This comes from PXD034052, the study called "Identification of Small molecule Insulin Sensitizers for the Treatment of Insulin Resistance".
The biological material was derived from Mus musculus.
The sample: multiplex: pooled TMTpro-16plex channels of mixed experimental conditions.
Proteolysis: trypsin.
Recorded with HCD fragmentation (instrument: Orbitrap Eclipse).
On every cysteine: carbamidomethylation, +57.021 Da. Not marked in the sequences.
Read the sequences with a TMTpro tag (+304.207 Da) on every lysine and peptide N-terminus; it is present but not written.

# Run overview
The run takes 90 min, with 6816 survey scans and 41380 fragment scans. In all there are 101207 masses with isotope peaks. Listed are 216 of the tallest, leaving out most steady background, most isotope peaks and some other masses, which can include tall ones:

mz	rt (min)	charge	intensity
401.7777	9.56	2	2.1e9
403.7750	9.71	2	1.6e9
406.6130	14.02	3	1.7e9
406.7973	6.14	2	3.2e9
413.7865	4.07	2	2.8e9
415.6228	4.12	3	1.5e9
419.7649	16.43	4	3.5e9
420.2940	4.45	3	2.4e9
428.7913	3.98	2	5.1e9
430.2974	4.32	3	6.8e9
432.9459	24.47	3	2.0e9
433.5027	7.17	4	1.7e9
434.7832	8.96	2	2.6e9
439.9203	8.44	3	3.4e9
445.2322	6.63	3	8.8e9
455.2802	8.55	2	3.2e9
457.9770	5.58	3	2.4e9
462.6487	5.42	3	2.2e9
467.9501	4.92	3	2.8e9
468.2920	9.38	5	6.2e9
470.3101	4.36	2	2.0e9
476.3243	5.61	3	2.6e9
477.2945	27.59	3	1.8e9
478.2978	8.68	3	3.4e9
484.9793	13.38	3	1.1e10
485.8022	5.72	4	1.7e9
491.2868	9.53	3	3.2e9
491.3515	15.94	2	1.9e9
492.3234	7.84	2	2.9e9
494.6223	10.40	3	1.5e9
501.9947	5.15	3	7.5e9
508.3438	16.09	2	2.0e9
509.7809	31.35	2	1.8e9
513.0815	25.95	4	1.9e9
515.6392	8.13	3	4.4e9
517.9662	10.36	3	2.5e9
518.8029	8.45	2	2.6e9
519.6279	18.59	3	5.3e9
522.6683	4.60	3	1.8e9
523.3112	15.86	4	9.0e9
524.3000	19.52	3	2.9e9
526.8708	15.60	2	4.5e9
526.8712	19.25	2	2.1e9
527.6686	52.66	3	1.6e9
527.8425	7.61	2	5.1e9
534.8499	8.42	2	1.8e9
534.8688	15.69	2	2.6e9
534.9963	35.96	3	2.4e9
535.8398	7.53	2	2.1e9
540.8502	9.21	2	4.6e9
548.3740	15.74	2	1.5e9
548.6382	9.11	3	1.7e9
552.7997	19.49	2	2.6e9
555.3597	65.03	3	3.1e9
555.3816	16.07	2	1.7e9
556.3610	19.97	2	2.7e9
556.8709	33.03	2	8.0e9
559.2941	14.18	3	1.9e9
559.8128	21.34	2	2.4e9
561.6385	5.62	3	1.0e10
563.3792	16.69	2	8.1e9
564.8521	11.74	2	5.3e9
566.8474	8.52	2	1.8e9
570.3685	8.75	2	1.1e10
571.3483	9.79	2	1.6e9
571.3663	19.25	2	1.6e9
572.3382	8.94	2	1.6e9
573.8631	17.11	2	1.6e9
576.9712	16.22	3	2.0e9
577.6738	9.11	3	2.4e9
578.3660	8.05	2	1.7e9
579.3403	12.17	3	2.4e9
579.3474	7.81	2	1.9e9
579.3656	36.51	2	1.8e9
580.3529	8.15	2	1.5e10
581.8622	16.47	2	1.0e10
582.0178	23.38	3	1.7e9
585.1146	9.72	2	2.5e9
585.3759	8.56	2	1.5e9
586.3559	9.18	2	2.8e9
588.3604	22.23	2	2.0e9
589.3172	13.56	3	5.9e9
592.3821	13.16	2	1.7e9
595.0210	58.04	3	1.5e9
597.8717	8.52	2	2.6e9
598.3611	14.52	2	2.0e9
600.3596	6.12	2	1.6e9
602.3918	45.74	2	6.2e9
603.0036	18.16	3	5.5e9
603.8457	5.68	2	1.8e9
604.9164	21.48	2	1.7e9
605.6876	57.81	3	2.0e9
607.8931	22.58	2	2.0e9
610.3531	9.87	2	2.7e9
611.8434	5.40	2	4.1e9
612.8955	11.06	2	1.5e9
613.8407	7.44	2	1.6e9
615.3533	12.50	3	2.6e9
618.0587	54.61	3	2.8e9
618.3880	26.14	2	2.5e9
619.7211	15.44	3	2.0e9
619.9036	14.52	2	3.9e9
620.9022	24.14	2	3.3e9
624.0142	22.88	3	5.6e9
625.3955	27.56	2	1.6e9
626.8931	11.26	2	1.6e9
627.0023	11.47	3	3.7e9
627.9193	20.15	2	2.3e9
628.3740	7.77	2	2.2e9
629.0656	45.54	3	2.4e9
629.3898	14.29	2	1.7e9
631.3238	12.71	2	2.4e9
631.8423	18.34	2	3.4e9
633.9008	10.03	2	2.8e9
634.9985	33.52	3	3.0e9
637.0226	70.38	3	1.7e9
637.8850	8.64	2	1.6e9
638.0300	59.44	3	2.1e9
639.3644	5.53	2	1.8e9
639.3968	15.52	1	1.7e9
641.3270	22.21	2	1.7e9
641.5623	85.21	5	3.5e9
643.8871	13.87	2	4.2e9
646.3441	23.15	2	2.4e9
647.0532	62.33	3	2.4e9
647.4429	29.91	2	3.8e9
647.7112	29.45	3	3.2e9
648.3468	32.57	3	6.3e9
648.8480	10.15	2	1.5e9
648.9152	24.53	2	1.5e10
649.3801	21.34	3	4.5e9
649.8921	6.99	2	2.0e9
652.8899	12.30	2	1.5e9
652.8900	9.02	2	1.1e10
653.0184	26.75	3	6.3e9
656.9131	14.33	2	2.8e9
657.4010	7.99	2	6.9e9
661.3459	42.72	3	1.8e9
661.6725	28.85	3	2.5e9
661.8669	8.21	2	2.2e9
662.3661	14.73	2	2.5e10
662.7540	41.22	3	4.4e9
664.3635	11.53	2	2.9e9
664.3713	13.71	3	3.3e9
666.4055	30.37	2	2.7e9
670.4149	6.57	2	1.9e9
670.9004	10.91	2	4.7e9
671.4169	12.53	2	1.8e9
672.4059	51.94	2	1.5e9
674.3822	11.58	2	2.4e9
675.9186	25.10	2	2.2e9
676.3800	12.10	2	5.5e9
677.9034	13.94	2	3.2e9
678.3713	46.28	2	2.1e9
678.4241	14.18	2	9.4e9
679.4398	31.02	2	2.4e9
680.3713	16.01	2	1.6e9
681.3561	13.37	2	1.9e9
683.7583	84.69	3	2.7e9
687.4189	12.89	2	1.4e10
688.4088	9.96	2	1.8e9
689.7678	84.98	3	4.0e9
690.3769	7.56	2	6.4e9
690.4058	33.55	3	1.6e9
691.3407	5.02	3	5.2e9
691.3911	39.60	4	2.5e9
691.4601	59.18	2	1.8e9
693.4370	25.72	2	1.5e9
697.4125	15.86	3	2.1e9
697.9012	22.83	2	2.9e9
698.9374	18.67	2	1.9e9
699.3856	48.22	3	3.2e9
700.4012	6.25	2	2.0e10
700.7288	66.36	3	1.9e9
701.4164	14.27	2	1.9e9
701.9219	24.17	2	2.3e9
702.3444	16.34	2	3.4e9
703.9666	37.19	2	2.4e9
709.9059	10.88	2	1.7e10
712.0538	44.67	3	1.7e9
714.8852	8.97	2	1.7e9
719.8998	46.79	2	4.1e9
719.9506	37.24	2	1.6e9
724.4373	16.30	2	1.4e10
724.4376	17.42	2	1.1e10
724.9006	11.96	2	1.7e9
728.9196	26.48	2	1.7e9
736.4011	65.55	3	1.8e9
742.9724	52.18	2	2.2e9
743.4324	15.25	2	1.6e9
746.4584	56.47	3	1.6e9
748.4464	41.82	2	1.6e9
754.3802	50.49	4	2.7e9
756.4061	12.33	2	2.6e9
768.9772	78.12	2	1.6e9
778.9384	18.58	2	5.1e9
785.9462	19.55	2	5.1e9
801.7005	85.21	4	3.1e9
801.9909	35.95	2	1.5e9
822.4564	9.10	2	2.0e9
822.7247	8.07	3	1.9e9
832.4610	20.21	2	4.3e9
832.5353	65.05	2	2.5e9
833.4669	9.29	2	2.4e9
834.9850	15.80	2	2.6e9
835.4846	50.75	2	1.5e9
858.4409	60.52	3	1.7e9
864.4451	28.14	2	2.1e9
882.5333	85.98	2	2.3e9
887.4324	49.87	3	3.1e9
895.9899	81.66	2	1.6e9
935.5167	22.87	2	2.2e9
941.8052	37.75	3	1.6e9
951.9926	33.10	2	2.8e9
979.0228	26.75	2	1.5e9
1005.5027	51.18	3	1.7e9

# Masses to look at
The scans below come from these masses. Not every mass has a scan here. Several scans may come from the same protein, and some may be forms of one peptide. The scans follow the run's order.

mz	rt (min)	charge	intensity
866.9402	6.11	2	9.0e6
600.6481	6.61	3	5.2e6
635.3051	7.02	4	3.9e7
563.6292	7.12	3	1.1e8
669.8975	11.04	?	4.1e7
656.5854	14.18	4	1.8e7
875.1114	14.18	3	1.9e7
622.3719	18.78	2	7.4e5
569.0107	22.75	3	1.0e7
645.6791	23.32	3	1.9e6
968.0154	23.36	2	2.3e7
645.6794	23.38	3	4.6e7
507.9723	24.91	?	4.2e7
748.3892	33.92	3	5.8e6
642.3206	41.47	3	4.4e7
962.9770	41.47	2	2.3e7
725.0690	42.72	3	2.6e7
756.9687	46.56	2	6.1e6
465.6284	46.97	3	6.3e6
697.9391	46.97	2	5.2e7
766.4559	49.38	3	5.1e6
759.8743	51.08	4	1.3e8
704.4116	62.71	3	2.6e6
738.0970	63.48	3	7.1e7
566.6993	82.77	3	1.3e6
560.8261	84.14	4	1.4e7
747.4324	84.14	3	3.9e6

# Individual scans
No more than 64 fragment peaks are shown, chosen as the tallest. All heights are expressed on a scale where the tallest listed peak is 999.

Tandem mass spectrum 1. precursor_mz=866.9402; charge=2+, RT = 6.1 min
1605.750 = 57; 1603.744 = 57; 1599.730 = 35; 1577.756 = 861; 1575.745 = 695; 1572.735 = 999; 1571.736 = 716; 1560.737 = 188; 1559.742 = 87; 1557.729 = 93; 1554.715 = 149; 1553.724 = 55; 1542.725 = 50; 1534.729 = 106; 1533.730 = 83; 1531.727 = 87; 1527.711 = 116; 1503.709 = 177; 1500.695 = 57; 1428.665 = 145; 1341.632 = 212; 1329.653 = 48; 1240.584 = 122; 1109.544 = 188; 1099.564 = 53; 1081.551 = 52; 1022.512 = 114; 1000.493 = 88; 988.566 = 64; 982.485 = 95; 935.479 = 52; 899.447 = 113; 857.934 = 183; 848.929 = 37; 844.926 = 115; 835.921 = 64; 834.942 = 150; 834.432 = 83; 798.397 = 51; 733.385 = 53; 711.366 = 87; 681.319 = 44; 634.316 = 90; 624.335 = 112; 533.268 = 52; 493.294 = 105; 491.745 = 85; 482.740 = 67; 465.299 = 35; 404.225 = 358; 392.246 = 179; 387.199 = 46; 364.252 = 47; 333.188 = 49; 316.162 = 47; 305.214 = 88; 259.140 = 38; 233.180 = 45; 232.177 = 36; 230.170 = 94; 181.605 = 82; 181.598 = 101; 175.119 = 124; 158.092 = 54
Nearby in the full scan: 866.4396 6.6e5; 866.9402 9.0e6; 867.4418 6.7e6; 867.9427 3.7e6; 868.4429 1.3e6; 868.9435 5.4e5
ID: STMSSTTVTEAGTR
Assignment confidence: 0.99
Lower-ranked matches: none in contention
Protein: Serine/threonine-protein kinase WNK1 (Wnk1, P83741)
Interpreted peaks: [(175.12, "y1"), (333.19, "y3"), (404.23, "y4"), (533.27, "y5"), (634.32, "y6"), (733.39, "y7"), (834.43, "y8"), (935.48, "y9"), (1022.51, "y10"), (1109.54, "y11"), (1240.58, "y12"), (1341.63, "y13"), (392.25, "b1"), (493.29, "b2"), (624.34, "b3"), (711.37, "b4"), (798.40, "b5"), (899.45, "b6"), (1000.49, "b7"), (1099.56, "b8"), (1329.65, "b10"), (158.09, "y1-NH3"), (259.14, "y2-NH3"), (316.16, "y3-NH3"), (387.20, "y4-NH3"), (982.49, "b7-H2O"), (1081.55, "b8-H2O"), (364.25, "a1"), (465.30, "a2"), (857.93, "parent-H2O^2"), (305.21, "tag ion")]

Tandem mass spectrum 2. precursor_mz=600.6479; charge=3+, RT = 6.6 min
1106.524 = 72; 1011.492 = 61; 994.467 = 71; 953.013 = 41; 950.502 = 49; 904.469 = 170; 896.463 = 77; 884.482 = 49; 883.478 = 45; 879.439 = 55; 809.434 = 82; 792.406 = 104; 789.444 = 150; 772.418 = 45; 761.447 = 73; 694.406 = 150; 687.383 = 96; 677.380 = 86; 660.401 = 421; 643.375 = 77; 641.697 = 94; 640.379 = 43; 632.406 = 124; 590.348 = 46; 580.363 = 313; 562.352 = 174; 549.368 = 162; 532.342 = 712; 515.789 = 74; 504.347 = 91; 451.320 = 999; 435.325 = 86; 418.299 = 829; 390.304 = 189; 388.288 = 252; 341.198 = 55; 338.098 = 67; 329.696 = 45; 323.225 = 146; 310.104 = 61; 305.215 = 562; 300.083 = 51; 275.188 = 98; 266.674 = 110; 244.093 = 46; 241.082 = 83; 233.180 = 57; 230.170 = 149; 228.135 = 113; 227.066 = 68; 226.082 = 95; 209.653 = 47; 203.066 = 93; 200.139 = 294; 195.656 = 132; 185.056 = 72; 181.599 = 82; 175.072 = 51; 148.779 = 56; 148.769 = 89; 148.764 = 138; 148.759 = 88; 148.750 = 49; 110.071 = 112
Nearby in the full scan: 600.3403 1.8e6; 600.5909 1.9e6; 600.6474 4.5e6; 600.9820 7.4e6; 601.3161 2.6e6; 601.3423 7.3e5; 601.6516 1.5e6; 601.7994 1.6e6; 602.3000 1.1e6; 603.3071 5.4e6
ID: LNQEDSDNEK
Assignment confidence: 0.99
Lower-ranked matches: none in contention
Protein: Protein Hook homolog 3 (Hook3, Q8BUK6)
Interpreted peaks: [(451.32, "y1"), (580.36, "y2"), (694.41, "y3"), (809.43, "y4"), (896.46, "y5"), (1011.49, "y6"), (418.30, "b1"), (532.34, "b2"), (660.40, "b3"), (789.44, "b4"), (904.47, "b5"), (1106.52, "b7"), (562.35, "y2-H2O"), (677.38, "y3-NH3"), (792.41, "y4-NH3"), (879.44, "y5-NH3"), (994.47, "y6-NH3"), (643.38, "b3-NH3"), (772.42, "b4-NH3"), (390.30, "a1"), (504.35, "a2"), (632.41, "a3"), (761.45, "a4"), (175.07, "int. DS-CO"), (185.06, "int. DS-H2O"), (203.07, "int. DS"), (226.08, "int. NE-H2O"), (244.09, "int. NE"), (305.22, "tag ion")]

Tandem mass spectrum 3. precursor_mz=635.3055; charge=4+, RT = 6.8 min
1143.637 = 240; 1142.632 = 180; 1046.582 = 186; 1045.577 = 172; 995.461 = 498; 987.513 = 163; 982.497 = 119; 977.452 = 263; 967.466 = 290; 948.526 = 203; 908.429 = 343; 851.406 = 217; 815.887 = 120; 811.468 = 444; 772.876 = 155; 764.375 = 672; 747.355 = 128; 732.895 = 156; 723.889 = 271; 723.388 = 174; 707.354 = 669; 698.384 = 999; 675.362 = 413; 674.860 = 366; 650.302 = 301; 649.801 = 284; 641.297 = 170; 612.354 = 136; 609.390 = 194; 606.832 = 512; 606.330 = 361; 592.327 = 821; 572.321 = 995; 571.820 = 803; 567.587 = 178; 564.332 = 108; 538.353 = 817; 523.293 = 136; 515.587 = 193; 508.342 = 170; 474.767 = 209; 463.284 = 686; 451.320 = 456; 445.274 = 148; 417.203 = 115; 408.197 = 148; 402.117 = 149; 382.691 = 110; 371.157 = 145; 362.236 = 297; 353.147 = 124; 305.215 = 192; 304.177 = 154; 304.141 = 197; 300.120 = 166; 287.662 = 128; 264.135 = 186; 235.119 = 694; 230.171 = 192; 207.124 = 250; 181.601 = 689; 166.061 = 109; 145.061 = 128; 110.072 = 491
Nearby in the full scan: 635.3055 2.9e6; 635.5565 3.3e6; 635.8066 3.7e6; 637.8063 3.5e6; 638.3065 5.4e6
ID: GTEDGSGSPHS[Phospho]PPHLCSK
Assignment confidence: 0.99
Lower-ranked matches: none in contention
Protein: Serine/threonine-protein kinase WNK1 (Wnk1, P83741)
Interpreted peaks: [(451.32, "y1"), (538.35, "y2"), (698.38, "y3"), (811.47, "y4"), (948.53, "y5"), (474.77, "y5^2"), (1045.58, "y6"), (523.29, "y6^2"), (1142.63, "y7"), (571.82, "y7^2"), (815.89, "y11^2"), (362.24, "b1"), (463.28, "b2"), (592.33, "b3"), (707.35, "b4"), (764.38, "b5"), (851.41, "b6"), (908.43, "b7"), (995.46, "b8"), (606.33, "y8-H3PO4^2"), (674.86, "y9-H3PO4^2"), (723.39, "y10-H3PO4^2"), (445.27, "b2-H2O"), (977.45, "b8-H2O"), (649.80, "b11-H3PO4^2"), (564.33, "a3"), (967.47, "a8"), (145.06, "int. GS"), (207.12, "int. PH-CO"), (235.12, "int. PH"), (402.12, "int. PHS[Phospho]"), (110.07, "imm H"), (305.22, "tag ion"), (572.32, "y7^2 iso1"), (606.83, "y8-H3PO4^2 iso1"), (650.30, "b11-H3PO4^2 iso1"), (675.36, "y9-H3PO4^2 iso1"), (723.89, "y10-H3PO4^2 iso1"), (1046.58, "y6 iso1"), (1143.64, "y7 iso1")]

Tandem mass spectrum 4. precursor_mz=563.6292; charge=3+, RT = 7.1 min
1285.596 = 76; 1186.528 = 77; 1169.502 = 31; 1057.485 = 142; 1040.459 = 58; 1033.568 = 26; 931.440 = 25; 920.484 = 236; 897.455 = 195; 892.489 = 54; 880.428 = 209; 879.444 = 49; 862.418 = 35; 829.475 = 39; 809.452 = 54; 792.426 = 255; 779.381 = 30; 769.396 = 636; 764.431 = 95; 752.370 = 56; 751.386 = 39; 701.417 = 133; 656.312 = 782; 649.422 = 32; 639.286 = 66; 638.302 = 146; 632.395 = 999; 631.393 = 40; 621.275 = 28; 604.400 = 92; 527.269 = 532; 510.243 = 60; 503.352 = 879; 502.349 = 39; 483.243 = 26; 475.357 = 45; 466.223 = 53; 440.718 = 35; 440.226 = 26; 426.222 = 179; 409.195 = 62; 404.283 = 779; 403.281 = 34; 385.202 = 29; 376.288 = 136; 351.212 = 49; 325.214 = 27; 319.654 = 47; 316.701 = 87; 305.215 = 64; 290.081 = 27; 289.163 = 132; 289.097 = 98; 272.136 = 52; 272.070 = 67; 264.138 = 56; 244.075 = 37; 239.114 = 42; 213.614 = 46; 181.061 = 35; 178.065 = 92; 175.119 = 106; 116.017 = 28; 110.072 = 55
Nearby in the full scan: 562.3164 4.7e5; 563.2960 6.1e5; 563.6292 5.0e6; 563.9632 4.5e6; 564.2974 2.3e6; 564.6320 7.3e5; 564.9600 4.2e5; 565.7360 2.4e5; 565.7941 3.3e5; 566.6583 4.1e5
ID: VVECQLETHNR
Assignment confidence: 0.99
Lower-ranked matches: none in contention
Protein: Serine/threonine-protein kinase WNK1 (Wnk1, P83741)
Interpreted peaks: [(175.12, "y1"), (289.16, "y2"), (426.22, "y3"), (213.61, "y3^2"), (527.27, "y4"), (264.14, "y4^2"), (656.31, "y5"), (769.40, "y6"), (385.20, "y6^2"), (897.46, "y7"), (1057.49, "y8"), (1186.53, "y9"), (1285.60, "y10"), (404.28, "b1"), (503.35, "b2"), (632.40, "b3"), (792.43, "b4"), (920.48, "b5"), (1033.57, "b6"), (272.14, "y2-NH3"), (409.20, "y3-NH3"), (510.24, "y4-NH3"), (638.30, "y5-H2O"), (639.29, "y5-NH3"), (319.65, "y5-H2O^2"), (751.39, "y6-H2O"), (752.37, "y6-NH3"), (879.44, "y7-H2O"), (880.43, "y7-NH3"), (440.23, "y7-H2O^2"), (440.72, "y7-NH3^2"), (1040.46, "y8-NH3"), (1169.50, "y9-NH3"), (376.29, "a1"), (475.36, "a2"), (604.40, "a3"), (764.43, "a4"), (892.49, "a5"), (239.11, "int. TH"), (272.07, "int. EC-H2O"), (289.10, "int. CQ"), (290.08, "int. EC"), (110.07, "imm H"), (305.22, "tag ion")]

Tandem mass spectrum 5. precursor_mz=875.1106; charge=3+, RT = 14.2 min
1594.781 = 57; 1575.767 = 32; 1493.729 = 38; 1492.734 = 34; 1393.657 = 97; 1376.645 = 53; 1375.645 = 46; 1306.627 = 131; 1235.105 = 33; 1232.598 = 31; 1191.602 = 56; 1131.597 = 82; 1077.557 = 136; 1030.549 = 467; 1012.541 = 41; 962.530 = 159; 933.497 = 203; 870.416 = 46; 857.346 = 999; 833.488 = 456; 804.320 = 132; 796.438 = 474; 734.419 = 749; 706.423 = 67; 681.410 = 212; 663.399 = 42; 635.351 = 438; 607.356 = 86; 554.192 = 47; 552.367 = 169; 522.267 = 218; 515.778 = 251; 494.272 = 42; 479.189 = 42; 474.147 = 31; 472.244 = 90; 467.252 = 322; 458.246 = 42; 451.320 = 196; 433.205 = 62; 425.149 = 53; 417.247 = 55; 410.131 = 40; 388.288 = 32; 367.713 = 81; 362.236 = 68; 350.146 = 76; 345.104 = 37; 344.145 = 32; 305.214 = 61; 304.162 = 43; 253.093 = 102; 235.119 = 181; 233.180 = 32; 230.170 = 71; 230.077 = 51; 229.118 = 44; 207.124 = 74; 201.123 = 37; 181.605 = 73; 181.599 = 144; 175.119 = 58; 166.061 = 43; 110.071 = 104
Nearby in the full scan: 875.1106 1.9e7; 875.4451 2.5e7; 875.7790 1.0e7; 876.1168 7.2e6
ID: GCLVVEDNDSVTPHDETK
Assignment confidence: 0.99
Lower-ranked matches: none in contention
Protein: Pseudouridylate synthase 7 homolog (Pus7, Q91VU7)
Interpreted peaks: [(451.32, "y1"), (552.37, "y2"), (681.41, "y3"), (796.44, "y4"), (933.50, "y5"), (467.25, "y5^2"), (1030.55, "y6"), (515.78, "y6^2"), (1131.60, "y7"), (362.24, "b1"), (522.27, "b2"), (635.35, "b3"), (734.42, "b4"), (833.49, "b5"), (962.53, "b6"), (1077.56, "b7"), (1191.60, "b8"), (1306.63, "b9"), (1393.66, "b10"), (1492.73, "b11"), (663.40, "y3-H2O"), (458.25, "y5-H2O^2"), (1012.54, "y6-H2O"), (1375.65, "b10-H2O"), (1575.77, "b12-H2O"), (494.27, "a2"), (607.36, "a3"), (706.42, "a4"), (201.12, "int. VT"), (207.12, "int. PH-CO"), (229.12, "int. VE"), (230.08, "int. DN"), (235.12, "int. PH"), (253.09, "int. HD"), (344.15, "int. VED"), (345.10, "int. DND"), (350.15, "int. PHD"), (474.15, "int. EDND"), (479.19, "int. PHDE"), (110.07, "imm H"), (305.21, "tag ion"), (1376.65, "b10-H2O iso1"), (1493.73, "b11 iso1")]

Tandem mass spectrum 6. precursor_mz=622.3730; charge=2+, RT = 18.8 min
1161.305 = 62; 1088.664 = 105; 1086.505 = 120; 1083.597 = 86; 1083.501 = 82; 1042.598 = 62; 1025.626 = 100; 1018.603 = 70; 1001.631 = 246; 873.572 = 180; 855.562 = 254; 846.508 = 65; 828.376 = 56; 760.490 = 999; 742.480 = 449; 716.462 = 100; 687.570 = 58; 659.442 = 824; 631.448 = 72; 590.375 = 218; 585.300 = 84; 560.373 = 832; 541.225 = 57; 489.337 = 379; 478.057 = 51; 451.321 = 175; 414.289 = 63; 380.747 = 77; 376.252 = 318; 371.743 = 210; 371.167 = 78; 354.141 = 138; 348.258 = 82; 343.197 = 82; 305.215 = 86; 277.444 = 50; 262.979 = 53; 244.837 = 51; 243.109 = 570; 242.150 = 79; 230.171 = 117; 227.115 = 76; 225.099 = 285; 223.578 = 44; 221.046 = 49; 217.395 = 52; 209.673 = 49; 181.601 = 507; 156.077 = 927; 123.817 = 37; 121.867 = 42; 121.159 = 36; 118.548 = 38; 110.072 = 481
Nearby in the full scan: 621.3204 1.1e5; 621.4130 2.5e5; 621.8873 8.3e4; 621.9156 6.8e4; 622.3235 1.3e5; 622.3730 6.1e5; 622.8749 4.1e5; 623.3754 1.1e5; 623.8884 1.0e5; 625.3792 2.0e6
ID: AIAVTLQSH
Assignment confidence: 0.99
Lower-ranked matches: none in contention
Protein: Protein YIPF3 (Yipf3, Q3UDR8)
Interpreted peaks: [(156.08, "y1"), (243.11, "y2"), (371.17, "y3"), (585.30, "y5"), (376.25, "b1"), (489.34, "b2"), (560.37, "b3"), (659.44, "b4"), (760.49, "b5"), (873.57, "b6"), (1001.63, "b7"), (1088.66, "b8"), (225.10, "y2-H2O"), (354.14, "y3-NH3"), (742.48, "b5-H2O"), (855.56, "b6-H2O"), (348.26, "a1"), (631.45, "a4"), (242.15, "int. LQ"), (343.20, "int. TLQ"), (110.07, "imm H"), (305.22, "tag ion")]

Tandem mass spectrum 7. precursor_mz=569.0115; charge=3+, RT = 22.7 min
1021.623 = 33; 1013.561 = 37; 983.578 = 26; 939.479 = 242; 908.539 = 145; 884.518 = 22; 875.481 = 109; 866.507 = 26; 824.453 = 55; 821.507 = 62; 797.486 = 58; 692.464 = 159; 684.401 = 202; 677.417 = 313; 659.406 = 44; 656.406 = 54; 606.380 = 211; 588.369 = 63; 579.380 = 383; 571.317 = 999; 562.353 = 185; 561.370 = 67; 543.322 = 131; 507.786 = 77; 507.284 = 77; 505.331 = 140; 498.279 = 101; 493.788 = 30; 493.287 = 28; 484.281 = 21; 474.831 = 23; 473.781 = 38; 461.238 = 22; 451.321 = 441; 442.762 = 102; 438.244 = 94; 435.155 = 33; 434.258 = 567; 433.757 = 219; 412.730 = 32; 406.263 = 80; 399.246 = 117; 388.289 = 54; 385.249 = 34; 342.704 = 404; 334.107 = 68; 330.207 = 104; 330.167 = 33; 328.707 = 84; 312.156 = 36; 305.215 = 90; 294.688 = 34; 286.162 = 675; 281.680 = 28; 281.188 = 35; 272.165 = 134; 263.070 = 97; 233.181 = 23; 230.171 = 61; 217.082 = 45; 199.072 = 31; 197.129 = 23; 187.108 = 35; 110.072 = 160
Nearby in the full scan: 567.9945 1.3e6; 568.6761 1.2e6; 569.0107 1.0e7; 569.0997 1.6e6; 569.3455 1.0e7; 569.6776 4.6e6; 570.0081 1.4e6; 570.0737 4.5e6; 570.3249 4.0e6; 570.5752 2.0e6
ID: EHLLSEIQK
Assignment confidence: 0.99
Lower-ranked matches: none in contention
Protein: PAS domain-containing serine/threonine-protein kinase (Pask, Q8CEE6)
Interpreted peaks: [(451.32, "y1"), (579.38, "y2"), (692.46, "y3"), (821.51, "y4"), (908.54, "y5"), (1021.62, "y6"), (434.26, "b1"), (571.32, "b2"), (286.16, "b2^2"), (684.40, "b3"), (342.70, "b3^2"), (797.49, "b4"), (399.25, "b4^2"), (884.52, "b5"), (442.76, "b5^2"), (1013.56, "b6"), (507.28, "b6^2"), (561.37, "y2-H2O"), (562.35, "y2-NH3"), (281.68, "y2-NH3^2"), (866.51, "b5-H2O"), (433.76, "b5-H2O^2"), (498.28, "b6-H2O^2"), (406.26, "a1"), (543.32, "a2"), (656.41, "a3"), (199.07, "int. SE-H2O"), (217.08, "int. SE"), (312.16, "int. LSE-H2O"), (330.17, "int. LSE"), (110.07, "imm H"), (305.22, "tag ion"), (507.79, "b6^2 iso1")]

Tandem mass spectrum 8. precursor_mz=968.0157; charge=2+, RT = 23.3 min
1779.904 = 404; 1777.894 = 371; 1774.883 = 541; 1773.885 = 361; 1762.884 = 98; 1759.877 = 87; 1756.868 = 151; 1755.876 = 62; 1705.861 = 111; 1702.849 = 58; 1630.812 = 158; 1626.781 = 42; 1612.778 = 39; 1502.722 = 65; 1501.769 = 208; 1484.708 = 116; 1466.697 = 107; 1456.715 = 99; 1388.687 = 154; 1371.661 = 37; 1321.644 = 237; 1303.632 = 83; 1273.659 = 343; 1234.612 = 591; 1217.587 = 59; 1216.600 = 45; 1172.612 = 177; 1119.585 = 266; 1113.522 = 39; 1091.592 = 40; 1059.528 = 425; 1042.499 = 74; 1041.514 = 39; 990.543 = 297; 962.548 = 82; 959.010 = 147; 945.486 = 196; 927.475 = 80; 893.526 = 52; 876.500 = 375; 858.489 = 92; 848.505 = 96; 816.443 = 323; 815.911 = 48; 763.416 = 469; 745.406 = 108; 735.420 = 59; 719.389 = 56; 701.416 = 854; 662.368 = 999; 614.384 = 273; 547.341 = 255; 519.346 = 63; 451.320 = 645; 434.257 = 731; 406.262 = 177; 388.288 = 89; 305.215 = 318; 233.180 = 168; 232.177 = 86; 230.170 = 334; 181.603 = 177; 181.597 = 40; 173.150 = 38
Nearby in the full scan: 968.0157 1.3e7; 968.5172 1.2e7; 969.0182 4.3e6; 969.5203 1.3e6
ID: ELDMYVEWNK
Assignment confidence: 0.85
Lower-ranked matches: none in contention
Protein: Fidgetin (Fign, Q9ERZ6)
Interpreted peaks: [(451.32, "y1"), (1273.66, "y7"), (1388.69, "y8"), (1501.77, "y9"), (434.26, "b1"), (547.34, "b2"), (662.37, "b3"), (1484.71, "b9"), (1371.66, "y8-NH3"), (1466.70, "b9-H2O"), (406.26, "a1"), (519.35, "a2"), (1456.72, "a9"), (959.01, "parent-H2O^2"), (305.22, "tag ion")]

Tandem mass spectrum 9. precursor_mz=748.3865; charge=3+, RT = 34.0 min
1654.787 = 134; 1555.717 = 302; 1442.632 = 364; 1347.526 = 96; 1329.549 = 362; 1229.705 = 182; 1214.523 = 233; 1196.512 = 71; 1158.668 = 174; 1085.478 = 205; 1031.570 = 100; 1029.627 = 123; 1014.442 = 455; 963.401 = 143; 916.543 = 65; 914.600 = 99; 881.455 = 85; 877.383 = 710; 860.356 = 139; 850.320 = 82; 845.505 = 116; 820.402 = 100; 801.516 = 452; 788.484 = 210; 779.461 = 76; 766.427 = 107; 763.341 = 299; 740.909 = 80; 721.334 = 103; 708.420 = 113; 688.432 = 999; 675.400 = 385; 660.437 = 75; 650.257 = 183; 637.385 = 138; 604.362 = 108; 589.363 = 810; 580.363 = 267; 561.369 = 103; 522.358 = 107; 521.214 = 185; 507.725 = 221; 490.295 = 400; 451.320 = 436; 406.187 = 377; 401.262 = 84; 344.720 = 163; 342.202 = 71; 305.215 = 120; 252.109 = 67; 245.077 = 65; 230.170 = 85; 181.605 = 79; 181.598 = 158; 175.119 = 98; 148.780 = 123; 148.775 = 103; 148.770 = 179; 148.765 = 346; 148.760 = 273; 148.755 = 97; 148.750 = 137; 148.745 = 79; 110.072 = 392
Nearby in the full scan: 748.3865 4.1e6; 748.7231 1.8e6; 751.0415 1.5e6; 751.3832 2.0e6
ID: GQVVILDEAHNIEDCAR
Assignment confidence: 0.99
Lower-ranked matches: none in contention
Protein: Fanconi anemia group J protein homolog (Brip1, Q5SXJ3)
Interpreted peaks: [(175.12, "y1"), (406.19, "y3"), (521.21, "y4"), (650.26, "y5"), (763.34, "y6"), (877.38, "y7"), (1014.44, "y8"), (507.73, "y8^2"), (1085.48, "y9"), (1214.52, "y10"), (1329.55, "y11"), (1442.63, "y12"), (1555.72, "y13"), (1654.79, "y14"), (490.30, "b2"), (589.36, "b3"), (688.43, "b4"), (801.52, "b5"), (914.60, "b6"), (1029.63, "b7"), (1158.67, "b8"), (1229.71, "b9"), (740.91, "b11^2"), (860.36, "y7-NH3"), (1196.51, "y10-H2O"), (561.37, "a3"), (660.44, "a4"), (245.08, "int. DE"), (252.11, "int. HN"), (342.20, "int. ILD"), (110.07, "imm H"), (305.22, "tag ion")]

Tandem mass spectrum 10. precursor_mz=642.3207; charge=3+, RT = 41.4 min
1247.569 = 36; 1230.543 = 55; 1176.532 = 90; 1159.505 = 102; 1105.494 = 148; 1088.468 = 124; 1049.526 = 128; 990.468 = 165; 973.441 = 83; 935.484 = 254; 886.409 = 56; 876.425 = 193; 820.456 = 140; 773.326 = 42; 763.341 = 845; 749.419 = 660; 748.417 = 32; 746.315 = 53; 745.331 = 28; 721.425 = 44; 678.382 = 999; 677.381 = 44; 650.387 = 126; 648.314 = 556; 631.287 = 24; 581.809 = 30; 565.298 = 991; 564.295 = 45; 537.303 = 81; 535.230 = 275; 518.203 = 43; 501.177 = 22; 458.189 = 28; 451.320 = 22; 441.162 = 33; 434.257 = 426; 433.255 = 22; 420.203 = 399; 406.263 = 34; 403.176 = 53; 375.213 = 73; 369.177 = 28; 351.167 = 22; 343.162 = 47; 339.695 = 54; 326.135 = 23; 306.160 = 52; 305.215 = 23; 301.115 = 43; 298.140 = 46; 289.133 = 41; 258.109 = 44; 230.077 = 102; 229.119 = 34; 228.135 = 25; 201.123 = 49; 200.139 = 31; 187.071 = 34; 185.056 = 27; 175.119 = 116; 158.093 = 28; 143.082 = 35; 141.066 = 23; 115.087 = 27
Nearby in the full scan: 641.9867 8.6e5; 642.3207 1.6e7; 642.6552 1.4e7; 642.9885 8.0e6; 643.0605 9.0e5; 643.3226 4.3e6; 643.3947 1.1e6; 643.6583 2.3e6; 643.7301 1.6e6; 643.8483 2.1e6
ID: EMLAADNLDIDNMR
Assignment confidence: 0.99
Lower-ranked matches: none in contention
Protein: Pseudouridylate synthase 7 homolog (Pus7, Q91VU7)
Interpreted peaks: [(175.12, "y1"), (306.16, "y2"), (420.20, "y3"), (535.23, "y4"), (648.31, "y5"), (763.34, "y6"), (876.43, "y7"), (990.47, "y8"), (1105.49, "y9"), (1176.53, "y10"), (1247.57, "y11"), (434.26, "b1"), (565.30, "b2"), (678.38, "b3"), (749.42, "b4"), (820.46, "b5"), (935.48, "b6"), (1049.53, "b7"), (158.09, "y1-NH3"), (289.13, "y2-NH3"), (403.18, "y3-NH3"), (518.20, "y4-NH3"), (631.29, "y5-NH3"), (745.33, "y6-H2O"), (746.32, "y6-NH3"), (973.44, "y8-NH3"), (1088.47, "y9-NH3"), (1159.51, "y10-NH3"), (1230.54, "y11-NH3"), (406.26, "a1"), (537.30, "a2"), (650.39, "a3"), (721.43, "a4"), (115.09, "int. AA-CO"), (143.08, "int. AA"), (187.07, "int. AD"), (200.14, "int. NL-CO"), (201.12, "int. LD-CO"), (228.14, "int. NL"), (229.12, "int. LD"), (230.08, "int. DN"), (258.11, "int. AAD"), (301.12, "int. ADN"), (343.16, "int. DNL"), (458.19, "int. DNLD"), (305.22, "tag ion")]

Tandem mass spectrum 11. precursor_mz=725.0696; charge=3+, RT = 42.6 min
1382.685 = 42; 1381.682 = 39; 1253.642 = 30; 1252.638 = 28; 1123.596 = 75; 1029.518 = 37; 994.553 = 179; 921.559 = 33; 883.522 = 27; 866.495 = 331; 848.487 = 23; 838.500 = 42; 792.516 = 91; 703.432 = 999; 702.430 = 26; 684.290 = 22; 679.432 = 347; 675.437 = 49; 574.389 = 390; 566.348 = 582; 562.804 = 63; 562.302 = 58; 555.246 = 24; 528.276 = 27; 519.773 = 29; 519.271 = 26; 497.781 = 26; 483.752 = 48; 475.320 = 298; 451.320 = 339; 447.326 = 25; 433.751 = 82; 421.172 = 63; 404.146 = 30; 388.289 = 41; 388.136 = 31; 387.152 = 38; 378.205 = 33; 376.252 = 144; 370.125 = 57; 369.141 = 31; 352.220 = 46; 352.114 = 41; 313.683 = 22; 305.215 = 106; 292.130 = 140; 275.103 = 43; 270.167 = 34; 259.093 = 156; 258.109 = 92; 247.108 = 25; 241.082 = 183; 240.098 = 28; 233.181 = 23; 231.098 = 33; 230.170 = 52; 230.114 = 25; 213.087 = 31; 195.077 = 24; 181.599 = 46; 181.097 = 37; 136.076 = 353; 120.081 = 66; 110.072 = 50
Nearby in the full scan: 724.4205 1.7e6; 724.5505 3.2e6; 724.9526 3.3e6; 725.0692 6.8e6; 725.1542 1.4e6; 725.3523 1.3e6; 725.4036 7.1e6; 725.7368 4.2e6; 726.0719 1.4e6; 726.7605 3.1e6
ID: AVVEYQEEELLDK
Assignment confidence: 0.99
Lower-ranked matches: none in contention
Protein: Vacuolar fusion protein CCZ1 homolog (Ccz1, Q8C1Y8)
Interpreted peaks: [(451.32, "y1"), (566.35, "y2"), (679.43, "y3"), (792.52, "y4"), (921.56, "y5"), (376.25, "b1"), (475.32, "b2"), (574.39, "b3"), (703.43, "b4"), (866.50, "b5"), (994.55, "b6"), (1123.60, "b7"), (1252.64, "b8"), (1381.68, "b9"), (848.49, "b5-H2O"), (447.33, "a2"), (675.44, "a4"), (838.50, "a5"), (230.11, "int. QE-CO"), (231.10, "int. EE-CO"), (240.10, "int. QE-H2O"), (241.08, "int. EE-H2O"), (258.11, "int. QE"), (259.09, "int. EE"), (292.13, "int. YQ"), (369.14, "int. QEE-H2O"), (370.13, "int. EEE-H2O"), (387.15, "int. QEE"), (388.14, "int. EEE"), (421.17, "int. EYQ"), (136.08, "imm Y"), (305.22, "tag ion"), (1253.64, "b8 iso1"), (1382.69, "b9 iso1")]

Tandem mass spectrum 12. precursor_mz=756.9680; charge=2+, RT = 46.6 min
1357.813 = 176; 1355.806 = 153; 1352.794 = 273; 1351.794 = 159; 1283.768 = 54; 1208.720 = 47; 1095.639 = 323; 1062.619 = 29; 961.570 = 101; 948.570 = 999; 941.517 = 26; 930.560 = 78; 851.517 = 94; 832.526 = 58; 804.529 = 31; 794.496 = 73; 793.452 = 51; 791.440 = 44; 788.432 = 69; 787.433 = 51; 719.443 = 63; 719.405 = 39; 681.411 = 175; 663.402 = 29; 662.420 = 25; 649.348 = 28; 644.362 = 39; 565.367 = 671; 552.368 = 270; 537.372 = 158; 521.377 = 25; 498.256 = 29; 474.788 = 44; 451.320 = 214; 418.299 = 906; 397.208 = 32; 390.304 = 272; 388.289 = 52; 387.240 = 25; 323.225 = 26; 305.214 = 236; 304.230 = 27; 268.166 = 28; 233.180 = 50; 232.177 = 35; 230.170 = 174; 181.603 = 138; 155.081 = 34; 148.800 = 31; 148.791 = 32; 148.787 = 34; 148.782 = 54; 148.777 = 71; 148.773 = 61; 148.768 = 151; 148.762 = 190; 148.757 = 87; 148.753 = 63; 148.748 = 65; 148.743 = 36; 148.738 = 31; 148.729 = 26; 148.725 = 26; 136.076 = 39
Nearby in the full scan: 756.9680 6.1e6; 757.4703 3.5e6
ID: LFPGLETK
Assignment confidence: 0.99
Lower-ranked matches: none in contention
Protein: Pseudouridylate synthase 7 homolog (Pus7, Q91VU7)
Interpreted peaks: [(451.32, "y1"), (552.37, "y2"), (681.41, "y3"), (794.50, "y4"), (851.52, "y5"), (948.57, "y6"), (474.79, "y6^2"), (1095.64, "y7"), (418.30, "b1"), (565.37, "b2"), (662.42, "b3"), (719.44, "b4"), (832.53, "b5"), (961.57, "b6"), (1062.62, "b7"), (663.40, "y3-H2O"), (930.56, "y6-H2O"), (390.30, "a1"), (537.37, "a2"), (804.53, "a5"), (155.08, "int. PG"), (268.17, "int. PGL"), (397.21, "int. PGLE"), (498.26, "int. PGLET"), (305.21, "tag ion")]

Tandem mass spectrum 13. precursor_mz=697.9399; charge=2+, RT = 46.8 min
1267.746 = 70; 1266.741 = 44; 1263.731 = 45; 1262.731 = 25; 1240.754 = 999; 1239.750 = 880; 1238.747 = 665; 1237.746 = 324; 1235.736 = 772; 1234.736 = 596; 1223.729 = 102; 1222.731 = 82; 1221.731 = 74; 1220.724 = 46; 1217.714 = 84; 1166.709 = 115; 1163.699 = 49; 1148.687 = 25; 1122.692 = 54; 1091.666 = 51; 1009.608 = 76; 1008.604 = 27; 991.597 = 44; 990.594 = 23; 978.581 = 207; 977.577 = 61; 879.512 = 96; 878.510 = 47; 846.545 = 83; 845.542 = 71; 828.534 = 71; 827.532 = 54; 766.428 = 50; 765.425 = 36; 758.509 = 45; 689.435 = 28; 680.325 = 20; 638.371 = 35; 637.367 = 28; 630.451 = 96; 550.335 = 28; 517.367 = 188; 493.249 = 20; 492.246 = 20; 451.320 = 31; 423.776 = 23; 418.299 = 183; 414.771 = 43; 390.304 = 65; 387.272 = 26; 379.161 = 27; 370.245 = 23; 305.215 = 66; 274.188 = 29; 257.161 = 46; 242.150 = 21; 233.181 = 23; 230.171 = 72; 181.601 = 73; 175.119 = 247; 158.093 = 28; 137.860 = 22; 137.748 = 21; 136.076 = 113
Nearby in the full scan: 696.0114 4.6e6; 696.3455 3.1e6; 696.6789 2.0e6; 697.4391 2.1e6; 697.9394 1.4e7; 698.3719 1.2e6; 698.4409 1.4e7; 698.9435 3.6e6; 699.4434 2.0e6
ID: LVIQSYLVR
Assignment confidence: 0.99
Lower-ranked matches: none in contention
Protein: Intraflagellar transport protein 25 homolog (Ift25, Q9D6H2)
Interpreted peaks: [(175.12, "y1"), (274.19, "y2"), (387.27, "y3"), (550.34, "y4"), (637.37, "y5"), (765.43, "y6"), (878.51, "y7"), (977.58, "y8"), (418.30, "b1"), (517.37, "b2"), (630.45, "b3"), (758.51, "b4"), (845.54, "b5"), (1008.60, "b6"), (158.09, "y1-NH3"), (257.16, "y2-NH3"), (370.25, "y3-NH3"), (827.53, "b5-H2O"), (990.59, "b6-H2O"), (390.30, "a1"), (136.08, "imm Y"), (305.22, "tag ion")]

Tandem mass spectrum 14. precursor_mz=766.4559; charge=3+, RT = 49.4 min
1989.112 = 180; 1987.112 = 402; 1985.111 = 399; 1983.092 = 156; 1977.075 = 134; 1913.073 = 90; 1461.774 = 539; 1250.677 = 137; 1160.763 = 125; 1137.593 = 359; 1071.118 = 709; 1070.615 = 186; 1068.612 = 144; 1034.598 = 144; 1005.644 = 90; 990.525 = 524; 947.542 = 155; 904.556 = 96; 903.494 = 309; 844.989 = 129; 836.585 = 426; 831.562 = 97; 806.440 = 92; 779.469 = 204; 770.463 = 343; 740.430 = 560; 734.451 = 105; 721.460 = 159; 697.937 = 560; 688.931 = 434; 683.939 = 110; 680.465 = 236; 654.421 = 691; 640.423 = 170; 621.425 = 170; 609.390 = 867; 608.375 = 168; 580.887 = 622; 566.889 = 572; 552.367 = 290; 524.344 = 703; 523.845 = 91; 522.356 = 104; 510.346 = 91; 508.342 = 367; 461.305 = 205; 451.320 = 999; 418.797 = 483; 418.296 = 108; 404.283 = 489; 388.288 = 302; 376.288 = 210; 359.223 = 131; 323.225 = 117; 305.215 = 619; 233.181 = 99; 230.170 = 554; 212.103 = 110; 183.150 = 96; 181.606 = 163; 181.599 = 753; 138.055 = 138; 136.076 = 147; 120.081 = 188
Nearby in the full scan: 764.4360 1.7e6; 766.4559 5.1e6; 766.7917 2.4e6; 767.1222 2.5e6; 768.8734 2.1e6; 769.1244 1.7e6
ID: VKPNIFSYMGTK
Assignment confidence: 0.99
Lower-ranked matches: none in contention
Protein: Pseudouridylate synthase 7 homolog (Pus7, Q91VU7)
Interpreted peaks: [(451.32, "y1"), (552.37, "y2"), (609.39, "y3"), (740.43, "y4"), (903.49, "y5"), (990.53, "y6"), (1137.59, "y7"), (1250.68, "y8"), (1461.77, "y10"), (947.54, "y11^2"), (404.28, "b1"), (836.59, "b2"), (418.80, "b2^2"), (524.34, "b4^2"), (1160.76, "b5"), (580.89, "b5^2"), (654.42, "b6^2"), (697.94, "b7^2"), (779.47, "b8^2"), (844.99, "b9^2"), (688.93, "b7-H2O^2"), (770.46, "b8-H2O^2"), (376.29, "a1"), (212.10, "int. PN"), (120.08, "imm F"), (136.08, "imm Y"), (305.22, "tag ion")]

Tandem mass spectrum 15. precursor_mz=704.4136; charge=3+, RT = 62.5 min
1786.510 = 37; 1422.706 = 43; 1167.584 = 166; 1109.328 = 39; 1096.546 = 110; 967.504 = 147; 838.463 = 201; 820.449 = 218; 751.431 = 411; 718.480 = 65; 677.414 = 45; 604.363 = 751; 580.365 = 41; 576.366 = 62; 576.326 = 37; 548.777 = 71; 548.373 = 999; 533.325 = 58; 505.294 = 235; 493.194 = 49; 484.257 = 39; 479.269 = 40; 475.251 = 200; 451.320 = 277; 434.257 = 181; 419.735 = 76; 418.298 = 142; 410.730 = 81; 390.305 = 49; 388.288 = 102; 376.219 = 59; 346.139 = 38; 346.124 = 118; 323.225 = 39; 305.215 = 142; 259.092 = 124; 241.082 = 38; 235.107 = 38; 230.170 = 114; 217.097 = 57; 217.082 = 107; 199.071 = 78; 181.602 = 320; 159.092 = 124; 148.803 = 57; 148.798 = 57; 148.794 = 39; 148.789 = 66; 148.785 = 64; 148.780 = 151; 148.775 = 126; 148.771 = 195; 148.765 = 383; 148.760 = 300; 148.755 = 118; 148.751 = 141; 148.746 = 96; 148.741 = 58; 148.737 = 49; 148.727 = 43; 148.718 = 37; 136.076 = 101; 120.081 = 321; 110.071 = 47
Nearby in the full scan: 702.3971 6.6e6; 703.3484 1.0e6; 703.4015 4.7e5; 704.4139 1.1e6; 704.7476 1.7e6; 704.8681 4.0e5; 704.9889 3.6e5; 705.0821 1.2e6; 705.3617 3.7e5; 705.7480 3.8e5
ID: EAVFSEEALIGIPK
Assignment confidence: 0.99
Lower-ranked matches: none in contention
Protein: Enoyl-[acyl-carrier-protein] reductase, mitochondrial (Mecr, Q9DCS3)
Interpreted peaks: [(451.32, "y1"), (548.37, "y2"), (718.48, "y4"), (434.26, "b1"), (505.29, "b2"), (604.36, "b3"), (751.43, "b4"), (838.46, "b5"), (967.50, "b6"), (1096.55, "b7"), (1167.58, "b8"), (820.45, "b5-H2O"), (576.37, "a3"), (199.07, "int. SE-H2O"), (217.08, "int. SE"), (217.10, "int. FS-H2O"), (235.11, "int. FS"), (241.08, "int. EE-H2O"), (259.09, "int. EE"), (346.12, "int. SEE"), (493.19, "int. FSEE"), (120.08, "imm F"), (305.22, "tag ion")]

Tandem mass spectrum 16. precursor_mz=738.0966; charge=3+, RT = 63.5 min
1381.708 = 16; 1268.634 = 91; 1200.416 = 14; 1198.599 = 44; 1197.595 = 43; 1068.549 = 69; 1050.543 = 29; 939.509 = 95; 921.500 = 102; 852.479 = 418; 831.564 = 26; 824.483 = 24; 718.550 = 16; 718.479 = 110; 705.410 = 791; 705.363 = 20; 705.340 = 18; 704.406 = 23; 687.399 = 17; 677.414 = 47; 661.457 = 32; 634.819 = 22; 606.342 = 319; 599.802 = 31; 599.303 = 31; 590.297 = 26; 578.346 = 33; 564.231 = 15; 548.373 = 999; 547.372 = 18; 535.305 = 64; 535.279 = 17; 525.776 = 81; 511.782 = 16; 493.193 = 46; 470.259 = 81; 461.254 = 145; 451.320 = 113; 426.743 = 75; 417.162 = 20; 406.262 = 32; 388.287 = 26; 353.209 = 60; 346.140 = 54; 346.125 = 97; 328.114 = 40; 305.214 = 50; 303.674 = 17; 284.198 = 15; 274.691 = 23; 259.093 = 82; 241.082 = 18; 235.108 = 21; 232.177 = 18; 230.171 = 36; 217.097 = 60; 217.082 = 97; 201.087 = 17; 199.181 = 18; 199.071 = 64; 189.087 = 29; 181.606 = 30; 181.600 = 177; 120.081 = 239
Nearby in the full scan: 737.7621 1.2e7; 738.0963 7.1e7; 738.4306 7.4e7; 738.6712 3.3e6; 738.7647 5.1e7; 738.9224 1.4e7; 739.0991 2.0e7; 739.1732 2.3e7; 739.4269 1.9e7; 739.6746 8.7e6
Relative to scan 15, this peptide measures about 101.05 Da heavier. Recurring here: scan 15's y1, y2 and y4. Moved by the same mass: scan 15's b1 to 535.31 (b2 here), b2 to 606.34 (b3 here), b3 to 705.41 (b4 here), b4 to 852.48 (b5 here), b5 to 939.51 (b6 here).
ID: TEAVFSEEALIGIPK
Assignment confidence: 0.99
Lower-ranked matches: none in contention
Protein: Enoyl-[acyl-carrier-protein] reductase, mitochondrial (Mecr, Q9DCS3)
Interpreted peaks: [(451.32, "y1"), (548.37, "y2"), (274.69, "y2^2"), (661.46, "y3"), (718.48, "y4"), (831.56, "y5"), (406.26, "b1"), (535.31, "b2"), (606.34, "b3"), (705.41, "b4"), (852.48, "b5"), (939.51, "b6"), (1068.55, "b7"), (1197.60, "b8"), (1268.63, "b9"), (1381.71, "b10"), (687.40, "b4-H2O"), (921.50, "b6-H2O"), (1050.54, "b7-H2O"), (578.35, "a3"), (677.41, "a4"), (824.48, "a5"), (189.09, "int. SE-CO"), (199.07, "int. SE-H2O"), (201.09, "int. EA"), (217.08, "int. SE"), (217.10, "int. FS-H2O"), (235.11, "int. FS"), (241.08, "int. EE-H2O"), (259.09, "int. EE"), (284.20, "int. LIG"), (328.11, "int. SEE-H2O"), (346.13, "int. SEE"), (417.16, "int. SEEA"), (493.19, "int. FSEE"), (120.08, "imm F"), (305.21, "tag ion"), (1198.60, "b8 iso1")]

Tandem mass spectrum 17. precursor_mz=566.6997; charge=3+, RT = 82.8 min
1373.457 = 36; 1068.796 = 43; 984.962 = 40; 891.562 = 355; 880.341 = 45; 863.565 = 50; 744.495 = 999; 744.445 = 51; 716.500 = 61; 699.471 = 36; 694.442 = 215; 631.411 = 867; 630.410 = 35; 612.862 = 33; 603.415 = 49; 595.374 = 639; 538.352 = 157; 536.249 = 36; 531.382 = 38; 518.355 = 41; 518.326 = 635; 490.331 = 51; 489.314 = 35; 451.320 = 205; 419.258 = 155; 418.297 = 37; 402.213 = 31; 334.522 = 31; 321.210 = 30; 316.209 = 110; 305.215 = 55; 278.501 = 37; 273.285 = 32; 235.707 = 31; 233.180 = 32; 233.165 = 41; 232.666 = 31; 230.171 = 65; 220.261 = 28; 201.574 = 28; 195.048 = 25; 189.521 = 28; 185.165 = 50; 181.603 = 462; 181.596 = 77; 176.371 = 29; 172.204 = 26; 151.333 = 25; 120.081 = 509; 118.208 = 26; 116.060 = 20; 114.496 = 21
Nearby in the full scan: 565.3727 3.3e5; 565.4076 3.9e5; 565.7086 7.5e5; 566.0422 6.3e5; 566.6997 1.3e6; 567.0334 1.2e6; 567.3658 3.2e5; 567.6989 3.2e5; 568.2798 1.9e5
ID: NVLLFLVGSK
Assignment confidence: 0.99
Lower-ranked matches: none in contention
Protein: Ras-related protein Rab-34 (Rab34, Q64008)
Interpreted peaks: [(451.32, "y1"), (538.35, "y2"), (595.37, "y3"), (694.44, "y4"), (419.26, "b1"), (518.33, "b2"), (631.41, "b3"), (744.50, "b4"), (891.56, "b5"), (490.33, "a2"), (603.42, "a3"), (716.50, "a4"), (863.57, "a5"), (120.08, "imm F"), (305.22, "tag ion")]

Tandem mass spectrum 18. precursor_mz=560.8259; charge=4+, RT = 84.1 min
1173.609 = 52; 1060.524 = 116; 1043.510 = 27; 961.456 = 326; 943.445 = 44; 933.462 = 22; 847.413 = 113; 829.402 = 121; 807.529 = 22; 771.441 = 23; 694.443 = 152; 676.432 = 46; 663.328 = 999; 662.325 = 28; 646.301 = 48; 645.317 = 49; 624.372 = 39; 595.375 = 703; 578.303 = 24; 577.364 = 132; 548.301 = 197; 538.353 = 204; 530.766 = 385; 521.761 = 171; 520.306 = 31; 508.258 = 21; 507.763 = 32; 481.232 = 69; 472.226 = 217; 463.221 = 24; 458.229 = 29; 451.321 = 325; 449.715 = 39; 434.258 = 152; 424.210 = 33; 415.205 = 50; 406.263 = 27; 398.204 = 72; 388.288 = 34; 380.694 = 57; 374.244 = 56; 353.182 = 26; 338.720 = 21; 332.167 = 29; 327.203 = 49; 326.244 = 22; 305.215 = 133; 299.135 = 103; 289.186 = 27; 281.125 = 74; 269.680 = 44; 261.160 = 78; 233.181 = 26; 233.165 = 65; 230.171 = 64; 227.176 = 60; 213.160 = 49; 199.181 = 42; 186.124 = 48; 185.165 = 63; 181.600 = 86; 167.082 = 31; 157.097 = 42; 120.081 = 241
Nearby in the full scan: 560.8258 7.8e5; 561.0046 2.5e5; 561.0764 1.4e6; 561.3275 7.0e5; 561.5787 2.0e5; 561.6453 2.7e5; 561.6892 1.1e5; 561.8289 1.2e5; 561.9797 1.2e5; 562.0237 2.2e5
Relative to scan 17, the neutral mass is about 542.20 Da heavier. The peaks in common include that scan's y1, y2, y3 and y4. Moved by the same mass: that scan's b1 to 961.46 (b6 here), b2 to 1060.52 (b7 here), b3 to 1173.61 (b8 here).
ID: ENDPSNVLLFLVGSK
Assignment confidence: 0.99
Lower-ranked matches: none in contention
Protein: Ras-related protein Rab-34 (Rab34, Q64008)
Interpreted peaks: [(451.32, "y1"), (538.35, "y2"), (269.68, "y2^2"), (595.38, "y3"), (694.44, "y4"), (807.53, "y5"), (434.26, "b1"), (548.30, "b2"), (663.33, "b3"), (847.41, "b5"), (961.46, "b6"), (1060.52, "b7"), (1173.61, "b8"), (577.36, "y3-H2O"), (289.19, "y3-H2O^2"), (676.43, "y4-H2O"), (338.72, "y4-H2O^2"), (645.32, "b3-H2O"), (646.30, "b3-NH3"), (829.40, "b5-H2O"), (943.45, "b6-H2O"), (406.26, "a1"), (520.31, "a2"), (933.46, "a6"), (157.10, "int. VG"), (185.17, "int. VL-CO"), (199.18, "int. LL-CO"), (213.16, "int. VL"), (227.18, "int. LL"), (233.17, "int. LF-CO"), (261.16, "int. LF"), (281.13, "int. PSN-H2O"), (299.14, "int. PSN"), (326.24, "int. VLL"), (327.20, "int. NVL"), (374.24, "int. LLF"), (398.20, "int. PSNV"), (624.37, "int. PSNVLL"), (120.08, "imm F"), (305.22, "tag ion")]

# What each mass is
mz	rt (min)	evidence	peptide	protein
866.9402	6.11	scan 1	STMSSTTVTEAGTR	Wnk1
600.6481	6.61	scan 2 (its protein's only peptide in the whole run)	LNQEDSDNEK	Hook3 (rests on one peptide)
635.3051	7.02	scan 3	GTEDGSGSPHS[Phospho]PPHLCSK	Wnk1
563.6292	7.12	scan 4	VVECQLETHNR	Wnk1
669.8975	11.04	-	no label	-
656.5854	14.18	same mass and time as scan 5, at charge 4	GCLVVEDNDSVTPHDETK	Pus7
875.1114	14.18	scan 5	GCLVVEDNDSVTPHDETK	Pus7
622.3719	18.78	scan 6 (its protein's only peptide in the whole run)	AIAVTLQSH	Yipf3 (rests on one peptide)
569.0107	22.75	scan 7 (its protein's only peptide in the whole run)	EHLLSEIQK	Pask (rests on one peptide)
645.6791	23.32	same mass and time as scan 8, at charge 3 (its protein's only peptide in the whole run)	ELDMYVEWNK	Fign (rests on one peptide)
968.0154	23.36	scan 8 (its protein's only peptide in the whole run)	ELDMYVEWNK	Fign (rests on one peptide)
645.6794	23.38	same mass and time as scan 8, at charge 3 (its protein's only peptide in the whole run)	ELDMYVEWNK	Fign (rests on one peptide)
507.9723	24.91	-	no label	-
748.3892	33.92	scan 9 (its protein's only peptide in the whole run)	GQVVILDEAHNIEDCAR	Brip1 (rests on one peptide)
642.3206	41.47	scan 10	EMLAADNLDIDNMR	Pus7
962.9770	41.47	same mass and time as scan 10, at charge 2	EMLAADNLDIDNMR	Pus7
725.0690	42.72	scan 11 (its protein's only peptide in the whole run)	AVVEYQEEELLDK	Ccz1 (rests on one peptide)
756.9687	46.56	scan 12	LFPGLETK	Pus7
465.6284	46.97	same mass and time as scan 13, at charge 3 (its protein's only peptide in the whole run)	LVIQSYLVR	Ift25 (rests on one peptide)
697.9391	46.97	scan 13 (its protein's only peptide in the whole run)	LVIQSYLVR	Ift25 (rests on one peptide)
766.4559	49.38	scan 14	VKPNIFSYMGTK	Pus7
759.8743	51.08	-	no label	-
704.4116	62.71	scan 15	EAVFSEEALIGIPK	Mecr
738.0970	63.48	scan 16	TEAVFSEEALIGIPK	Mecr
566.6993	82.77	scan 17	NVLLFLVGSK	Rab34
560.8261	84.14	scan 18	ENDPSNVLLFLVGSK	Rab34
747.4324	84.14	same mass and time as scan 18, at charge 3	ENDPSNVLLFLVGSK	Rab34

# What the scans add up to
- Scans 1, 3 and 4: 3 peptides of Serine/threonine-protein kinase WNK1 (Wnk1, P83741). These scans cover residues 1127-1137, 1817-1830 and 2017-2034 of its 2377 residues.
- Scans 5, 10, 12 and 14: 4 peptides of Pseudouridylate synthase 7 homolog (Pus7, Q91VU7). These scans cover residues 11-28, 213-220, 281-292 and 548-561 of its 660 residues.
- Scans 15 and 16: 2 peptides of Enoyl-[acyl-carrier-protein] reductase, mitochondrial (Mecr, Q9DCS3). These scans cover residues 140-154 of its 373 residues.
- Scans 17 and 18: 2 peptides of Ras-related protein Rab-34 (Rab34, Q64008). These scans cover residues 153-167 of its 259 residues.